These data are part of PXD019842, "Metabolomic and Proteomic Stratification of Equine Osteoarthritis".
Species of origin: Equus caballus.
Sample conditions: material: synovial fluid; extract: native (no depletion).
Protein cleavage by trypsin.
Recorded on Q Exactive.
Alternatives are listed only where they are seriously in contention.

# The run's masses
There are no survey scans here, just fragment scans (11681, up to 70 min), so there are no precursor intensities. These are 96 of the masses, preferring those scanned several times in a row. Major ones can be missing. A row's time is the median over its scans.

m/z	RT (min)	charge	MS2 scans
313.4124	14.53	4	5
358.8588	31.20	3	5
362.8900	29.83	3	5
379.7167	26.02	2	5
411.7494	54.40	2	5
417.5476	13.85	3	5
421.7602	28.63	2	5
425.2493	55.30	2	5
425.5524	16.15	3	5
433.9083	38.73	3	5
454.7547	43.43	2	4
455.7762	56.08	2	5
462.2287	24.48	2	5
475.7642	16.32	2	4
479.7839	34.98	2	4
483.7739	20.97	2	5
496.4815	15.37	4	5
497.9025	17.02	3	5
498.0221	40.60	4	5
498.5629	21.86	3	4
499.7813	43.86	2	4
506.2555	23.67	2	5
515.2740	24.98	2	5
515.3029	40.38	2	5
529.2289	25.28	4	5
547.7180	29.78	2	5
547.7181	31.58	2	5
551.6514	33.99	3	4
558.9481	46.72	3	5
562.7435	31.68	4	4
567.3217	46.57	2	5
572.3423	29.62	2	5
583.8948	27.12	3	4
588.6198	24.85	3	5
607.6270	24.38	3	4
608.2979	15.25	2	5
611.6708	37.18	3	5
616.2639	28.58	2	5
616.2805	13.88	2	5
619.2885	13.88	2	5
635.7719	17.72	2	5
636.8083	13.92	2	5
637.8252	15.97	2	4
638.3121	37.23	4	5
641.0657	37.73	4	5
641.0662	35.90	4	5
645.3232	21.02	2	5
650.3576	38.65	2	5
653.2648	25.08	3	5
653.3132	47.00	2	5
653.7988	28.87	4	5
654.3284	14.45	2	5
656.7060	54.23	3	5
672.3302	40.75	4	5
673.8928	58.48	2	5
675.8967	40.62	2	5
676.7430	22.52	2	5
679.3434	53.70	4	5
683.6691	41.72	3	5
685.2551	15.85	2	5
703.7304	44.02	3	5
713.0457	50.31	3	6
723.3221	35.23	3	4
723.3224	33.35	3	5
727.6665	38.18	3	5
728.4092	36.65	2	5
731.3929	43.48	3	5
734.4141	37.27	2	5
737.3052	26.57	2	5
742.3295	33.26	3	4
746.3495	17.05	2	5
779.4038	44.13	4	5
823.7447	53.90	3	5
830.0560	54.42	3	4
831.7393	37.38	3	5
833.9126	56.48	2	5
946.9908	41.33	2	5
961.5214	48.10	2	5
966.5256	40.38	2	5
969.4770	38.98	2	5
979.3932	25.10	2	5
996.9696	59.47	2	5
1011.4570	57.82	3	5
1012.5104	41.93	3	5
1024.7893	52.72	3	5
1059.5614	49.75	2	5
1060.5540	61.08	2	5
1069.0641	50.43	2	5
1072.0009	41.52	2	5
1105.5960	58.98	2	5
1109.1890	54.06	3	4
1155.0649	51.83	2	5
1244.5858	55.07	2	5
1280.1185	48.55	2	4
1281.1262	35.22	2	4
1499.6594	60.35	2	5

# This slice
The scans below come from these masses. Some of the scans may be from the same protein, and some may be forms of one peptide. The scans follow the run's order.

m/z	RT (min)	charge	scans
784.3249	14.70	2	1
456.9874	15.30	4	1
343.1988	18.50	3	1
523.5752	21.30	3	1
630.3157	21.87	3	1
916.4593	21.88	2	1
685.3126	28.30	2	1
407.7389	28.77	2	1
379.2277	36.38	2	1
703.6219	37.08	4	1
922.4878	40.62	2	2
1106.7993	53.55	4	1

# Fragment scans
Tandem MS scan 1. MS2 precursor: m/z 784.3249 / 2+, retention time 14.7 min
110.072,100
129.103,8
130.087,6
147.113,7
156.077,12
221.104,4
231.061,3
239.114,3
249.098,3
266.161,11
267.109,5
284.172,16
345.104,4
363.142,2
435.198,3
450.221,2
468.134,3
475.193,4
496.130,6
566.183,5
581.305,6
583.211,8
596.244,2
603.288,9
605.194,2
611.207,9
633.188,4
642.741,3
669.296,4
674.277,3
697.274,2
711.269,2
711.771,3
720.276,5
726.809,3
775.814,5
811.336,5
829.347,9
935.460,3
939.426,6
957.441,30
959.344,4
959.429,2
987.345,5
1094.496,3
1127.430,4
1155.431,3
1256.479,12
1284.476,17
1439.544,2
What each peak is: [(110.07, "H immonium"), (129.10, "y1-H2O"), (130.09, "y1-NH3"), (147.11, "y1"), (231.06, "b2"), (239.11, "internal-EH-CO"), (249.10, "internal-EH-H2O"), (266.16, "y2-H2O"), (267.11, "internal-EH"), (284.17, "y2"), (345.10, "b3"), (435.20, "internal-PAEH"), (581.31, "y5"), (583.21, "a5"), (611.21, "b5"), (642.74, "b11^2+"), (669.30, "y11^2+"), (674.28, "internal-PQE[Cation:Na]PAE"), (711.27, "b12^2+"), (711.77, "b12^2+ iso1"), (726.81, "y12^2+"), (775.81, "parent-NH3^2+"), (939.43, "y8-H2O"), (957.44, "y8"), (959.34, "a8"), (987.35, "b8"), (1094.50, "y9"), (1127.43, "a10"), (1155.43, "b10"), (1256.48, "a11"), (1284.48, "b11")]
Plausible peptides:
1. DDNEHPQEPAEHK + a sodium ion in place of a proton (+21.982 Da) (site open) - fairly high, 90%
Source protein: Serpin family A member 1 (SERPINA1, A0A5F5PRE7)

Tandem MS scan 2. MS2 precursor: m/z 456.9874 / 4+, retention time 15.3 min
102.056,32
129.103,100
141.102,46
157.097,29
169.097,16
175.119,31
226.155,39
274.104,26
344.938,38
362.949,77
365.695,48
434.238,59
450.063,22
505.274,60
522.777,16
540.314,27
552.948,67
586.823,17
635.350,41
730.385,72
What each peak is: [(102.06, "E immonium"), (141.10, "a2"), (169.10, "b2"), (175.12, "y1"), (226.16, "internal-PK"), (274.10, "internal-SGE"), (365.70, "y7^2+"), (434.24, "y4"), (505.27, "y5"), (522.78, "y10^2+"), (540.31, "internal-PKEGK"), (552.95, "y16^3+"), (586.82, "y11^2+"), (635.35, "y12^2+"), (730.39, "y7")]
Plausible peptides:
1. APSGENPKEGKPQAGTTR - fairly high, 90%
Source protein: Insulin-like growth factor-binding protein 6 (IGFBP6, A0A9L0RQ35)

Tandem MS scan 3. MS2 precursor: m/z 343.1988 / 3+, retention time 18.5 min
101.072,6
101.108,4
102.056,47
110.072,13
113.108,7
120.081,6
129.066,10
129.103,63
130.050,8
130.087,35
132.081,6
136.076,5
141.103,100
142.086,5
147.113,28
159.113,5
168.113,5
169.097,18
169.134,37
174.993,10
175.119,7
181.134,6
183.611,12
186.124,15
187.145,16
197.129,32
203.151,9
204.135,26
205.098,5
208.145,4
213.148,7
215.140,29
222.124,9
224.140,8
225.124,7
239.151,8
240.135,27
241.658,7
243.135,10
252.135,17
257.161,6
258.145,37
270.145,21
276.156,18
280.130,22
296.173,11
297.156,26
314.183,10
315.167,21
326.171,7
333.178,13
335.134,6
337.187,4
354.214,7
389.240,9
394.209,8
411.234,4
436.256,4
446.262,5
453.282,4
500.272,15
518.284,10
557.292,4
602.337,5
What each peak is: [(101.07, "Q immonium"), (101.11, "K immonium"), (102.06, "E immonium"), (129.10, "y1-H2O"), (130.09, "y1-NH3"), (147.11, "y1"), (186.12, "b1"), (258.15, "y2-H2O"), (276.16, "y2"), (296.17, "b2-H2O"), (297.16, "b2-NH3"), (314.18, "b2"), (326.17, "internal-PVE"), (389.24, "y3"), (394.21, "b3-NH3"), (411.23, "b3"), (500.27, "y4-H2O"), (518.28, "y4")]
Plausible peptides:
1. [Carbamidomethyl]-KQPVEIEK - medium, 70%
2. K[Carbamidomethyl]QPVEIEK - very low, 20%
Source protein: Haptoglobin (LOC100067869, F6XWM5)

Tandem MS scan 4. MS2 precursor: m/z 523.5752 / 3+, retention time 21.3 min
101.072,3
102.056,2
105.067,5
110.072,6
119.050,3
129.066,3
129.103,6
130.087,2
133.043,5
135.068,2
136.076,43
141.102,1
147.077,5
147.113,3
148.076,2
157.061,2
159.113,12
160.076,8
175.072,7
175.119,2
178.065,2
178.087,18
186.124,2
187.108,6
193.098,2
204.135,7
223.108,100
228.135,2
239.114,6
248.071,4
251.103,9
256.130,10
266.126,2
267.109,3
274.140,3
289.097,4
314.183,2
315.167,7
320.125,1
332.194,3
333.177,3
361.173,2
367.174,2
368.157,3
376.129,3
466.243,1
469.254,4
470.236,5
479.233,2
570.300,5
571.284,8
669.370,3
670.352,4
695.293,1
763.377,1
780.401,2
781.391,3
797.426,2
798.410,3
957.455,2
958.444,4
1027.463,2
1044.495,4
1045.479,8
What each peak is: [(101.07, "Q immonium"), (110.07, "H immonium"), (129.10, "y1-H2O"), (130.09, "y1-NH3"), (133.04, "C(cam) immonium"), (136.08, "Y immonium"), (147.08, "internal-SS-CO"), (147.11, "y1"), (157.06, "internal-SS-H2O"), (175.07, "internal-SS"), (186.12, "y2-H2O"), (187.11, "y2-NH3"), (204.14, "y2"), (223.11, "a2"), (239.11, "internal-TH"), (248.07, "internal-SC[Carbamidomethyl]"), (251.10, "b2"), (256.13, "internal-SSV-H2O"), (266.13, "internal-HQ"), (274.14, "internal-SSV"), (314.18, "y3-H2O"), (315.17, "y3-NH3"), (320.13, "b3-H2O"), (332.19, "y3"), (361.17, "internal-SSVS"), (367.17, "internal-THQ"), (466.24, "internal-VTHQ"), (469.25, "y4"), (570.30, "y5"), (669.37, "y6"), (780.40, "y7-H2O"), (781.39, "y7-NH3"), (798.41, "y7"), (958.44, "y8"), (1027.46, "y9-H2O"), (1045.48, "y9")]
Plausible peptides:
1. SYSSVSC[Carbamidomethyl]Q[Deamidated]VTHQGK - very low, 35%
2. SYSSVSC[Carbamidomethyl]QVTHQ[Deamidated]GK - very low, 30%
3. SYSSVSC[Carbamidomethyl]QVTHQGK at M+1 - very low, 15%
Source protein: Immmunoglobulin lambda light chain variable region (IGL, A0A0A1E493)

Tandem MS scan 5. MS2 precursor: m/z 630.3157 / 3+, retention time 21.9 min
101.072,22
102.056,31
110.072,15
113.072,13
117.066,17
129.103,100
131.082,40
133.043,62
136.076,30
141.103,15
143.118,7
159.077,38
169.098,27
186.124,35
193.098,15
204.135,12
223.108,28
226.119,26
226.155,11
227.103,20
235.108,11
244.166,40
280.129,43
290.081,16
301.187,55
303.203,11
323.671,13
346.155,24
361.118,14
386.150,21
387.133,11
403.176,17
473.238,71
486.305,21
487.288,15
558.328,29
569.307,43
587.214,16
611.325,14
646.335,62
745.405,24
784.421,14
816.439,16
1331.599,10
What each peak is: [(102.06, "E immonium"), (129.10, "y1-H2O"), (131.08, "a2"), (133.04, "C(cam) immonium"), (159.08, "b2"), (226.16, "y2-H2O"), (244.17, "y2"), (323.67, "y5^2+"), (361.12, "internal-C[Carbamidomethyl]EA"), (387.13, "internal-PEC[Carbamidomethyl]"), (403.18, "internal-C[Carbamidomethyl]GK[Carbamidomethyl]"), (486.31, "y4"), (558.33, "b6"), (587.21, "internal-PEC[Carbamidomethyl]EA"), (646.34, "y5"), (745.41, "y6"), (784.42, "b8"), (816.44, "y7"), (1331.60, "y11")]
Plausible peptides:
1. ASGTKLPEC[Carbamidomethyl]EAVC[Carbamidomethyl]GK[Carbamidomethyl]PK - medium, 70%
Source protein: Haptoglobin (LOC100067869, F6XWM5), if the peptide is right

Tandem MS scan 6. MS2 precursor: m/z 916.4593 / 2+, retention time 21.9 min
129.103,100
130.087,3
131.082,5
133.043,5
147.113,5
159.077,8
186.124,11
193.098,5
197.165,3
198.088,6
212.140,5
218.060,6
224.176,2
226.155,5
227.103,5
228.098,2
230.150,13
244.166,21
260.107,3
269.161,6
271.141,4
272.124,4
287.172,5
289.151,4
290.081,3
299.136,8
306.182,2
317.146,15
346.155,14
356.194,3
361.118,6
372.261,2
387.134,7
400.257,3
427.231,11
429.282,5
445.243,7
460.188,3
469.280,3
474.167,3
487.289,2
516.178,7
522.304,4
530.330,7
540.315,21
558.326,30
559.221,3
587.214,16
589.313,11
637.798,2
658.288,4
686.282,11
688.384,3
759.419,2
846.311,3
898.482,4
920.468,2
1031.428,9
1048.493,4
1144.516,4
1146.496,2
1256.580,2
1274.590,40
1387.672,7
What each peak is: [(129.10, "y1-H2O"), (130.09, "y1-NH3"), (131.08, "a2"), (133.04, "C(cam) immonium"), (147.11, "y1"), (159.08, "b2"), (186.12, "internal-GK"), (198.09, "b3-H2O"), (212.14, "internal-TK-H2O"), (218.06, "internal-C[Carbamidomethyl]G"), (226.16, "y2-H2O"), (227.10, "internal-PE"), (230.15, "internal-TK"), (244.17, "y2"), (260.11, "internal-VC[Carbamidomethyl]"), (269.16, "internal-GTK-H2O"), (287.17, "internal-GTK"), (289.15, "a4"), (290.08, "internal-EC[Carbamidomethyl]"), (299.14, "b4-H2O"), (317.15, "b4"), (346.16, "internal-C[Carbamidomethyl]GK"), (361.12, "internal-C[Carbamidomethyl]EA"), (372.26, "y3"), (387.13, "internal-PEC[Carbamidomethyl]"), (400.26, "internal-GTKL"), (427.23, "b5-H2O"), (429.28, "y4"), (445.24, "b5"), (460.19, "internal-C[Carbamidomethyl]EAV"), (516.18, "internal-PEC[Carbamidomethyl]E"), (530.33, "a6"), (540.32, "b6-H2O"), (558.33, "b6"), (587.21, "internal-PEC[Carbamidomethyl]EA"), (589.31, "y5"), (637.80, "y11^2+"), (686.28, "internal-PEC[Carbamidomethyl]EAV"), (688.38, "y6"), (759.42, "y7"), (1048.49, "y9"), (1256.58, "y11-H2O"), (1274.59, "y11"), (1387.67, "y12")]
Plausible peptides:
1. ASGTKLPEC[Carbamidomethyl]EAVC[Carbamidomethyl]GKPK - high, 99%
Source protein: Haptoglobin (LOC100067869, F6XWM5)

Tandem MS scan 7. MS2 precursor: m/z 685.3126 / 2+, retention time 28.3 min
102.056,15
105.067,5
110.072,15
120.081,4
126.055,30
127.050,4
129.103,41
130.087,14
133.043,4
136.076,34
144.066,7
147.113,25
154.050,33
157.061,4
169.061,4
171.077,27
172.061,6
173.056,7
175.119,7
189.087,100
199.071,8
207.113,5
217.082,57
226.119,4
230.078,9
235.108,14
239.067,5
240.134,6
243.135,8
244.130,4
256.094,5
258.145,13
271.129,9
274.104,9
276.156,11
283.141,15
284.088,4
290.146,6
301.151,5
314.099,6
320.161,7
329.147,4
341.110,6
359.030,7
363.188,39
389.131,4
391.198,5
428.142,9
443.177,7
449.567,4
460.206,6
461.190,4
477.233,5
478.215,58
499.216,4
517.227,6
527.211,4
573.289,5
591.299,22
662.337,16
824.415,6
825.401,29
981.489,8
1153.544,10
What each peak is: [(102.06, "E immonium"), (129.10, "y1-H2O"), (130.09, "y1-NH3"), (136.08, "Y immonium"), (147.11, "y1"), (173.06, "internal-GD"), (189.09, "a2"), (199.07, "b2-H2O"), (207.11, "internal-YA-CO"), (217.08, "b2"), (230.08, "internal-GDG"), (235.11, "internal-YA"), (256.09, "b3-H2O"), (258.15, "y2-H2O"), (274.10, "b3"), (276.16, "y2"), (320.16, "internal-GVY"), (329.15, "internal-GDGV"), (363.19, "y3"), (389.13, "b4"), (391.20, "internal-GVYA"), (428.14, "b5-H2O"), (460.21, "y4-H2O"), (461.19, "y4-NH3"), (478.22, "y4"), (527.21, "b6-H2O"), (573.29, "y5-H2O"), (591.30, "y5"), (662.34, "y6"), (825.40, "y7"), (981.49, "y9"), (1153.54, "y11")]
Plausible peptides:
1. SEGDGVYALN[Deamidated]SEK - high, 99%
Source protein: Haptoglobin (LOC100067869, F6XWM5)

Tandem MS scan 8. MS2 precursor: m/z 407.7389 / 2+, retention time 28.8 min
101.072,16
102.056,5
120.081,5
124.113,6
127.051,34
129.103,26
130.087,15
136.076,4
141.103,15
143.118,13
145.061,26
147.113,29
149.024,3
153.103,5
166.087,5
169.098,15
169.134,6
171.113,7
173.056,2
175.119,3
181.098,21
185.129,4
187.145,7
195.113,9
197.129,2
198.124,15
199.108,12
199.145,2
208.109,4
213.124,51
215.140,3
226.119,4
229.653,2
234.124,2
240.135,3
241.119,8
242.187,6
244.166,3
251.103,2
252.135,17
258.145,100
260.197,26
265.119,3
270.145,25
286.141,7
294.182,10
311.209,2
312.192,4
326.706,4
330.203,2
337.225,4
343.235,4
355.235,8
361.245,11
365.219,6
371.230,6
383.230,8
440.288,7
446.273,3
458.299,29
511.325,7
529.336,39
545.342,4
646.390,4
What each peak is: [(129.10, "y1-H2O"), (130.09, "y1-NH3"), (141.10, "internal-AP-CO"), (145.06, "a1"), (147.11, "y1"), (169.10, "internal-AP"), (171.11, "internal-PT-CO"), (173.06, "b1"), (181.10, "internal-PT-H2O"), (185.13, "internal-IA"), (187.15, "internal-TL-CO"), (197.13, "internal-TL-H2O"), (199.11, "internal-PT"), (215.14, "internal-TL"), (229.65, "y4^2+"), (242.19, "y2-H2O"), (252.14, "internal-APT-H2O"), (258.15, "a2"), (260.20, "y2"), (270.15, "internal-APT"), (286.14, "b2"), (294.18, "internal-PTL-H2O"), (312.19, "internal-PTL"), (343.24, "y3-H2O"), (361.25, "y3"), (383.23, "internal-IAPT"), (440.29, "y4-H2O"), (458.30, "y4"), (511.33, "y5-H2O"), (529.34, "y5")]
Plausible peptides:
1. [Carbamidomethyl]-DIAPTLK - fairly high, 85%
2. D[Carbamidomethyl]IAPTLK - very low, 5%
Source protein: Haptoglobin (LOC100067869, F6XWM5)

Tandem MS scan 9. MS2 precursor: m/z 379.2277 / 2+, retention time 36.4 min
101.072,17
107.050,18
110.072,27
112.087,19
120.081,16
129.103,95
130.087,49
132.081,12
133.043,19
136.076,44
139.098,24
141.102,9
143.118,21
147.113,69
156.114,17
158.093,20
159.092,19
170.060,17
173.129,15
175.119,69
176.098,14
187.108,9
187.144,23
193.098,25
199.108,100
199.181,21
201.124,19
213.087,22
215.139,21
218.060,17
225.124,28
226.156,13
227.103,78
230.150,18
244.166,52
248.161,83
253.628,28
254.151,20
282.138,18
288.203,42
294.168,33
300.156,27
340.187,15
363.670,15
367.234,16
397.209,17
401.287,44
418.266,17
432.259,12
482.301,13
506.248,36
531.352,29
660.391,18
What each peak is: [(129.10, "y1-H2O"), (130.09, "y1-NH3"), (147.11, "y1"), (199.11, "a2"), (201.12, "y4-NH3^2+"), (227.10, "b2"), (230.15, "y2-H2O"), (248.16, "y2"), (300.16, "internal-ELG"), (340.19, "b3"), (397.21, "b4"), (418.27, "y4"), (531.35, "y5"), (660.39, "y6")]
Plausible peptides:
1. PELGITK - high, 99%
Source protein: Serpin family A member 1 (SERPINA1, A0A5F5PRE7)

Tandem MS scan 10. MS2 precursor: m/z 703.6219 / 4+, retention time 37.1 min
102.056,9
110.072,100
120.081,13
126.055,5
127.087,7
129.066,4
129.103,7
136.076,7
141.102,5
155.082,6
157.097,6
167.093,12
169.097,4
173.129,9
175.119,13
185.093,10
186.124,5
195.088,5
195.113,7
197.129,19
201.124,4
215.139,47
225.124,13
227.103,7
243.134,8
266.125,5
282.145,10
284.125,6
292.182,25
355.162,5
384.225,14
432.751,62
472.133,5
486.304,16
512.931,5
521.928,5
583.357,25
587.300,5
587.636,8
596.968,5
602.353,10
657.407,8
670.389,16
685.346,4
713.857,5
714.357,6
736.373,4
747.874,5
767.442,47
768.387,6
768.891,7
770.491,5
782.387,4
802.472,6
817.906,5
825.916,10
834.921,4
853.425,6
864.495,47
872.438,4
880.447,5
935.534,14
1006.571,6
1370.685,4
What each peak is: [(102.06, "a1"), (110.07, "H immonium"), (127.09, "internal-GP-CO"), (129.10, "internal-VG-CO"), (141.10, "internal-AP-CO"), (155.08, "internal-GP"), (157.10, "internal-VG"), (167.09, "internal-GH-CO"), (169.10, "internal-AP"), (175.12, "y1"), (185.09, "internal-PS"), (186.12, "y3-H2O^2+"), (195.09, "internal-GH"), (195.11, "internal-PP"), (215.14, "a2"), (225.12, "b2-H2O"), (227.10, "internal-PE"), (243.13, "b2"), (266.13, "internal-GHA"), (282.15, "b3-H2O"), (284.13, "internal-GPE"), (292.18, "y5^2+"), (355.16, "internal-PEQ"), (384.23, "y7^2+"), (432.75, "y8^2+"), (486.30, "y4"), (583.36, "y5"), (670.39, "y6"), (747.87, "b13-H2O^2+"), (767.44, "y7"), (825.92, "b15-H2O^2+"), (834.92, "b15^2+"), (864.50, "y8"), (935.53, "y9"), (1006.57, "y10")]
Plausible peptides:
1. ELGPEQLTHHLQEVGHAAPPSPPLTR - fairly high, 90%
Source protein: Extracellular matrix protein 1 (ECM1, F6QYS3)

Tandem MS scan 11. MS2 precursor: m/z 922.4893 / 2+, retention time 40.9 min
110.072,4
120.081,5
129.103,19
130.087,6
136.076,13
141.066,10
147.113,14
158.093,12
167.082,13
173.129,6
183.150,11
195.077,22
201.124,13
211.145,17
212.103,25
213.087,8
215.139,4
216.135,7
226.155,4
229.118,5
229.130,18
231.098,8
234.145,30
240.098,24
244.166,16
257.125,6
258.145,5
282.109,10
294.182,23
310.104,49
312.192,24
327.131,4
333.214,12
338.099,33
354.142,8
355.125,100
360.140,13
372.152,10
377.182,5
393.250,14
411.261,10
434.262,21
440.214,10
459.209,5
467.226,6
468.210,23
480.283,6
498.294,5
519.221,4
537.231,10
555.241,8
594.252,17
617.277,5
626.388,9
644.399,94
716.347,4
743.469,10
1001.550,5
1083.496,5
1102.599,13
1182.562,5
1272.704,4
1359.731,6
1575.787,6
What each peak is: -
Plausible peptides: not identified

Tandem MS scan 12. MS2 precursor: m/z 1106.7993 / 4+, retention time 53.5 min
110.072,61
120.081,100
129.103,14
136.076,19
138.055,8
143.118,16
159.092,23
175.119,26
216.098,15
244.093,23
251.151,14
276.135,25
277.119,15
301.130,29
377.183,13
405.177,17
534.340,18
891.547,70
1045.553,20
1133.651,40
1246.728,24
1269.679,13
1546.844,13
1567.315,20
What each peak is: [(110.07, "H immonium"), (120.08, "F immonium"), (136.08, "Y immonium"), (159.09, "W immonium"), (175.12, "y1"), (216.10, "internal-TN"), (244.09, "internal-NE"), (251.15, "internal-HL"), (276.14, "b3"), (277.12, "internal-FE"), (301.13, "internal-WN"), (377.18, "a4"), (405.18, "b4"), (534.34, "y4"), (891.55, "y7"), (1133.65, "y9"), (1246.73, "y10"), (1269.68, "y21^2+"), (1546.84, "y12")]
Plausible peptides:
1. AGFEWNEDGATNPSQGPQPAHLTFPLDYHLNQPFIFVLR - low, 60%
Source protein: Serpin family F member 1 (SERPINF1, A0A9L0TIY3), if the peptide is right

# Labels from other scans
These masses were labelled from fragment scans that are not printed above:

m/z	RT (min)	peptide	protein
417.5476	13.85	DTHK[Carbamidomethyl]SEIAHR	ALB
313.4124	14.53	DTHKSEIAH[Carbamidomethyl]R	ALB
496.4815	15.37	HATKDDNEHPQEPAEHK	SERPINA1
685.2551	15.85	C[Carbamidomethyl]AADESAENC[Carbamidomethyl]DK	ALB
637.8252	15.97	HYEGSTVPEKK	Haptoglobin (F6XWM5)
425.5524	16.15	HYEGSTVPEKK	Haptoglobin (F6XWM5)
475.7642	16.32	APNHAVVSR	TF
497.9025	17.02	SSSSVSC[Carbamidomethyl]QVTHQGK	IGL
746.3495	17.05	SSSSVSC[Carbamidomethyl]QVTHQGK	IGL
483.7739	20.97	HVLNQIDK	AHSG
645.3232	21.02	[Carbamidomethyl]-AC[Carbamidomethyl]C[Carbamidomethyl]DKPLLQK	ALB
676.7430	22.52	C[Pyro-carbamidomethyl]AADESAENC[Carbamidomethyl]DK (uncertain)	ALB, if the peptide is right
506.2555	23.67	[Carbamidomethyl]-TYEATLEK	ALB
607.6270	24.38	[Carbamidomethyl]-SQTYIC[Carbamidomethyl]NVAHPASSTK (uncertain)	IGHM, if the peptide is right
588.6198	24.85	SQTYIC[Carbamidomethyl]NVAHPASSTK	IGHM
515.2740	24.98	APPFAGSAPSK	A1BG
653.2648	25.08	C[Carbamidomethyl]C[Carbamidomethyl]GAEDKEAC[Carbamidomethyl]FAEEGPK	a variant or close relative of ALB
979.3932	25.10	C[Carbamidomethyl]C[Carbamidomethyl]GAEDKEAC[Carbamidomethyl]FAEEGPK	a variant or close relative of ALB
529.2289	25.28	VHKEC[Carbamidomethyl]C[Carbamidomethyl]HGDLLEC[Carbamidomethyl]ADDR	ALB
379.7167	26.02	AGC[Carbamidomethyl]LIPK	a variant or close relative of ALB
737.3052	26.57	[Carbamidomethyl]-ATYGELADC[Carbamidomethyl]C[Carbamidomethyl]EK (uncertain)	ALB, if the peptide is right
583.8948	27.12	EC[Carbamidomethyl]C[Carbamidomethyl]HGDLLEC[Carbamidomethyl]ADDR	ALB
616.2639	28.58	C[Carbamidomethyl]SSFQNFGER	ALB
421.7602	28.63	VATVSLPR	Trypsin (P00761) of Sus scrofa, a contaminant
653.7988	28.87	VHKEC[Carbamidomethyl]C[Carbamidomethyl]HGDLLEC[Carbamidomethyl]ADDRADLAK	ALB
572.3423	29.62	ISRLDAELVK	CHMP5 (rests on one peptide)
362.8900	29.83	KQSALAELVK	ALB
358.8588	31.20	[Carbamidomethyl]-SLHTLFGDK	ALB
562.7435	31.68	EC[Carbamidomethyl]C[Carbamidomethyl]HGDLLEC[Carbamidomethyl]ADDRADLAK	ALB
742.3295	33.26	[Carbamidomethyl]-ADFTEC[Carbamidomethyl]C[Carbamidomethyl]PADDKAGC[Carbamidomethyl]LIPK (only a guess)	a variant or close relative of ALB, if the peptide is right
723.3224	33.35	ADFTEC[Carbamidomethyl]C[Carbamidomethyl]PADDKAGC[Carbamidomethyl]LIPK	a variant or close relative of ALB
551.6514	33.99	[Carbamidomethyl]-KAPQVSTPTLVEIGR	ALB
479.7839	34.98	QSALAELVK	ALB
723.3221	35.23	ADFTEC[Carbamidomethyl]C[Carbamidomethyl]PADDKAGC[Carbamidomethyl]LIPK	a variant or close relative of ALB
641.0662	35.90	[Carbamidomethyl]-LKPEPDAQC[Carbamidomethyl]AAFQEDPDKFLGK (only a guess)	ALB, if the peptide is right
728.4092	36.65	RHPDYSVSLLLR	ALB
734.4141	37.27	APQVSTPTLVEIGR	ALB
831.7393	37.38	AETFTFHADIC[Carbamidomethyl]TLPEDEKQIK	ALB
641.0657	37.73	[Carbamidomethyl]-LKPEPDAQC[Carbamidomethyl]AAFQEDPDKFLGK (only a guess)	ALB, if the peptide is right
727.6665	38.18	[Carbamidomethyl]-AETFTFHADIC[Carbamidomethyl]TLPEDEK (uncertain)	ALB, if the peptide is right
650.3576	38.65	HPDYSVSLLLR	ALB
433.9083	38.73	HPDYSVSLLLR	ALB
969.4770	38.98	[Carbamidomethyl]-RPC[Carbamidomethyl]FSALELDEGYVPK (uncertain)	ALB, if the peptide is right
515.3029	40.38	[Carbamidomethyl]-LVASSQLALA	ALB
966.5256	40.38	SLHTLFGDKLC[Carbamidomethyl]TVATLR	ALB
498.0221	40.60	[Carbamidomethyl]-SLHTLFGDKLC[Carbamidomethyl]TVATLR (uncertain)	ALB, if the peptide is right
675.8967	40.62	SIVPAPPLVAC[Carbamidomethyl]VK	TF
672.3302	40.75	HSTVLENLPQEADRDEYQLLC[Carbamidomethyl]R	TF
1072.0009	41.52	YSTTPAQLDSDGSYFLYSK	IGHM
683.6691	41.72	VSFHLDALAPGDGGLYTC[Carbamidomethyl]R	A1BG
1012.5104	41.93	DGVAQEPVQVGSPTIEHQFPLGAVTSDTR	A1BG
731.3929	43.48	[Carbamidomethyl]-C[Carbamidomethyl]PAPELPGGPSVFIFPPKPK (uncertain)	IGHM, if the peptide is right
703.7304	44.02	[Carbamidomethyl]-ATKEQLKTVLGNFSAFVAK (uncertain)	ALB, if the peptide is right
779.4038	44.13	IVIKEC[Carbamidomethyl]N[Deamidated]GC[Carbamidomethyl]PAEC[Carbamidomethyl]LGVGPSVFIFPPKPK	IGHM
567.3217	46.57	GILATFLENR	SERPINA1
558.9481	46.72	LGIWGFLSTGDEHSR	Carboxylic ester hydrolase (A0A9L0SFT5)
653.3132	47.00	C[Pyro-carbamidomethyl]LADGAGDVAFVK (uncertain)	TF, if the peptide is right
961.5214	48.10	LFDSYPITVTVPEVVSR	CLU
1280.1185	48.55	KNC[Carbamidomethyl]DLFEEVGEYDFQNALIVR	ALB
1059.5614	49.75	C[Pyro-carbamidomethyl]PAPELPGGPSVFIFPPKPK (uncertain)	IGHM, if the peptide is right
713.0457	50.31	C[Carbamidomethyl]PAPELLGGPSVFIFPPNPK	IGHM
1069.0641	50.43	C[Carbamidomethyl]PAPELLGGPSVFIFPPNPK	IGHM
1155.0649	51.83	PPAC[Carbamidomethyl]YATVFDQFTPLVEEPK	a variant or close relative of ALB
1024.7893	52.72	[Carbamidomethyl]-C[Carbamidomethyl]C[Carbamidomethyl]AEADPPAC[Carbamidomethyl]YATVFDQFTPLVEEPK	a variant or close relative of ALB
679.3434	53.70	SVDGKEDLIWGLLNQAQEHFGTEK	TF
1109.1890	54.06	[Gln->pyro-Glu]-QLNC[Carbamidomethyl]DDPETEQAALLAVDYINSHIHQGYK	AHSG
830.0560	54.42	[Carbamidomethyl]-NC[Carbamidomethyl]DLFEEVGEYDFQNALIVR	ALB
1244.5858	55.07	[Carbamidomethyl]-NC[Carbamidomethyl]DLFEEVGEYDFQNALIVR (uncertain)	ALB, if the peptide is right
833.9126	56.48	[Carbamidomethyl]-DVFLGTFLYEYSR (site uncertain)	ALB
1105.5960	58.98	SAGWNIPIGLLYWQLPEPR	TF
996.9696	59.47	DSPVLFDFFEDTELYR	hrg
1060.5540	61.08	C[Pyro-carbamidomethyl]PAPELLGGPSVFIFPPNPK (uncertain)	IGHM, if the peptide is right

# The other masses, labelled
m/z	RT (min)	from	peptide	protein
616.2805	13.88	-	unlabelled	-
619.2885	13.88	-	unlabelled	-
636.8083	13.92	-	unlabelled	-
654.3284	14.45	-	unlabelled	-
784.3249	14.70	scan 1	DDNEHPQEPAEHK with a sodium ion in place of a proton (+21.982 Da) (unlocalised)	SERPINA1
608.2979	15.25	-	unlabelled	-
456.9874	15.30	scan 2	APSGENPKEGKPQAGTTR	IGFBP6
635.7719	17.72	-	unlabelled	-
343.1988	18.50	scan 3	[Carbamidomethyl]-KQPVEIEK (site uncertain)	Haptoglobin (F6XWM5)
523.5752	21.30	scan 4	SYSSVSC[Carbamidomethyl]Q[Deamidated]VTHQGK (modification uncertain)	IGL
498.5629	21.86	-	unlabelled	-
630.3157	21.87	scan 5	ASGTKLPEC[Carbamidomethyl]EAVC[Carbamidomethyl]GK[Carbamidomethyl]PK (uncertain)	Haptoglobin (F6XWM5), if the peptide is right
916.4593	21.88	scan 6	ASGTKLPEC[Carbamidomethyl]EAVC[Carbamidomethyl]GKPK	Haptoglobin (F6XWM5)
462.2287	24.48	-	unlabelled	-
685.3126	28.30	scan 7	SEGDGVYALN[Deamidated]SEK	Haptoglobin (F6XWM5)
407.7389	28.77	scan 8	[Carbamidomethyl]-DIAPTLK (site uncertain)	Haptoglobin (F6XWM5)
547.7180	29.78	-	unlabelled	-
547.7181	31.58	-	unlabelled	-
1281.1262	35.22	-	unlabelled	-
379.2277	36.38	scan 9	PELGITK	SERPINA1
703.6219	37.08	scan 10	ELGPEQLTHHLQEVGHAAPPSPPLTR	ECM1
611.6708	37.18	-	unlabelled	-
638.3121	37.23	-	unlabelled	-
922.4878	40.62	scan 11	unlabelled	-
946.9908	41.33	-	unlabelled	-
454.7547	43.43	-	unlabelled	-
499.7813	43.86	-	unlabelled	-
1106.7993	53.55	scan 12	AGFEWNEDGATNPSQGPQPAHLTFPLDYHLNQPFIFVLR (uncertain)	SERPINF1, if the peptide is right
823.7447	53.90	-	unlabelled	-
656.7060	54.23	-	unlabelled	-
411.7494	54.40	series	probably an ethoxylated polymer, one of a series with steps of C2H4O	-
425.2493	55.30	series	probably an ethoxylated polymer, one of a series with steps of C2H4O	-
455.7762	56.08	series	probably an ethoxylated polymer, one of a series with steps of C2H4O	-
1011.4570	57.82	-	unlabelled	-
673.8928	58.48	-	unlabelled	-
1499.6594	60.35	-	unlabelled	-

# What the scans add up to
- Scans 1 and 9: 2 peptides of Serpin family A member 1 (SERPINA1, A0A5F5PRE7). These scans cover residues 40-52 and 331-337 of its 462 residues.
- Scans 3, 6, 7 and 8: 4 peptides of Haptoglobin (LOC100067869, F6XWM5). These scans cover residues 79-91, 97-113, 176-182 and 188-195 of its 366 residues. Scan 5 may belong here too.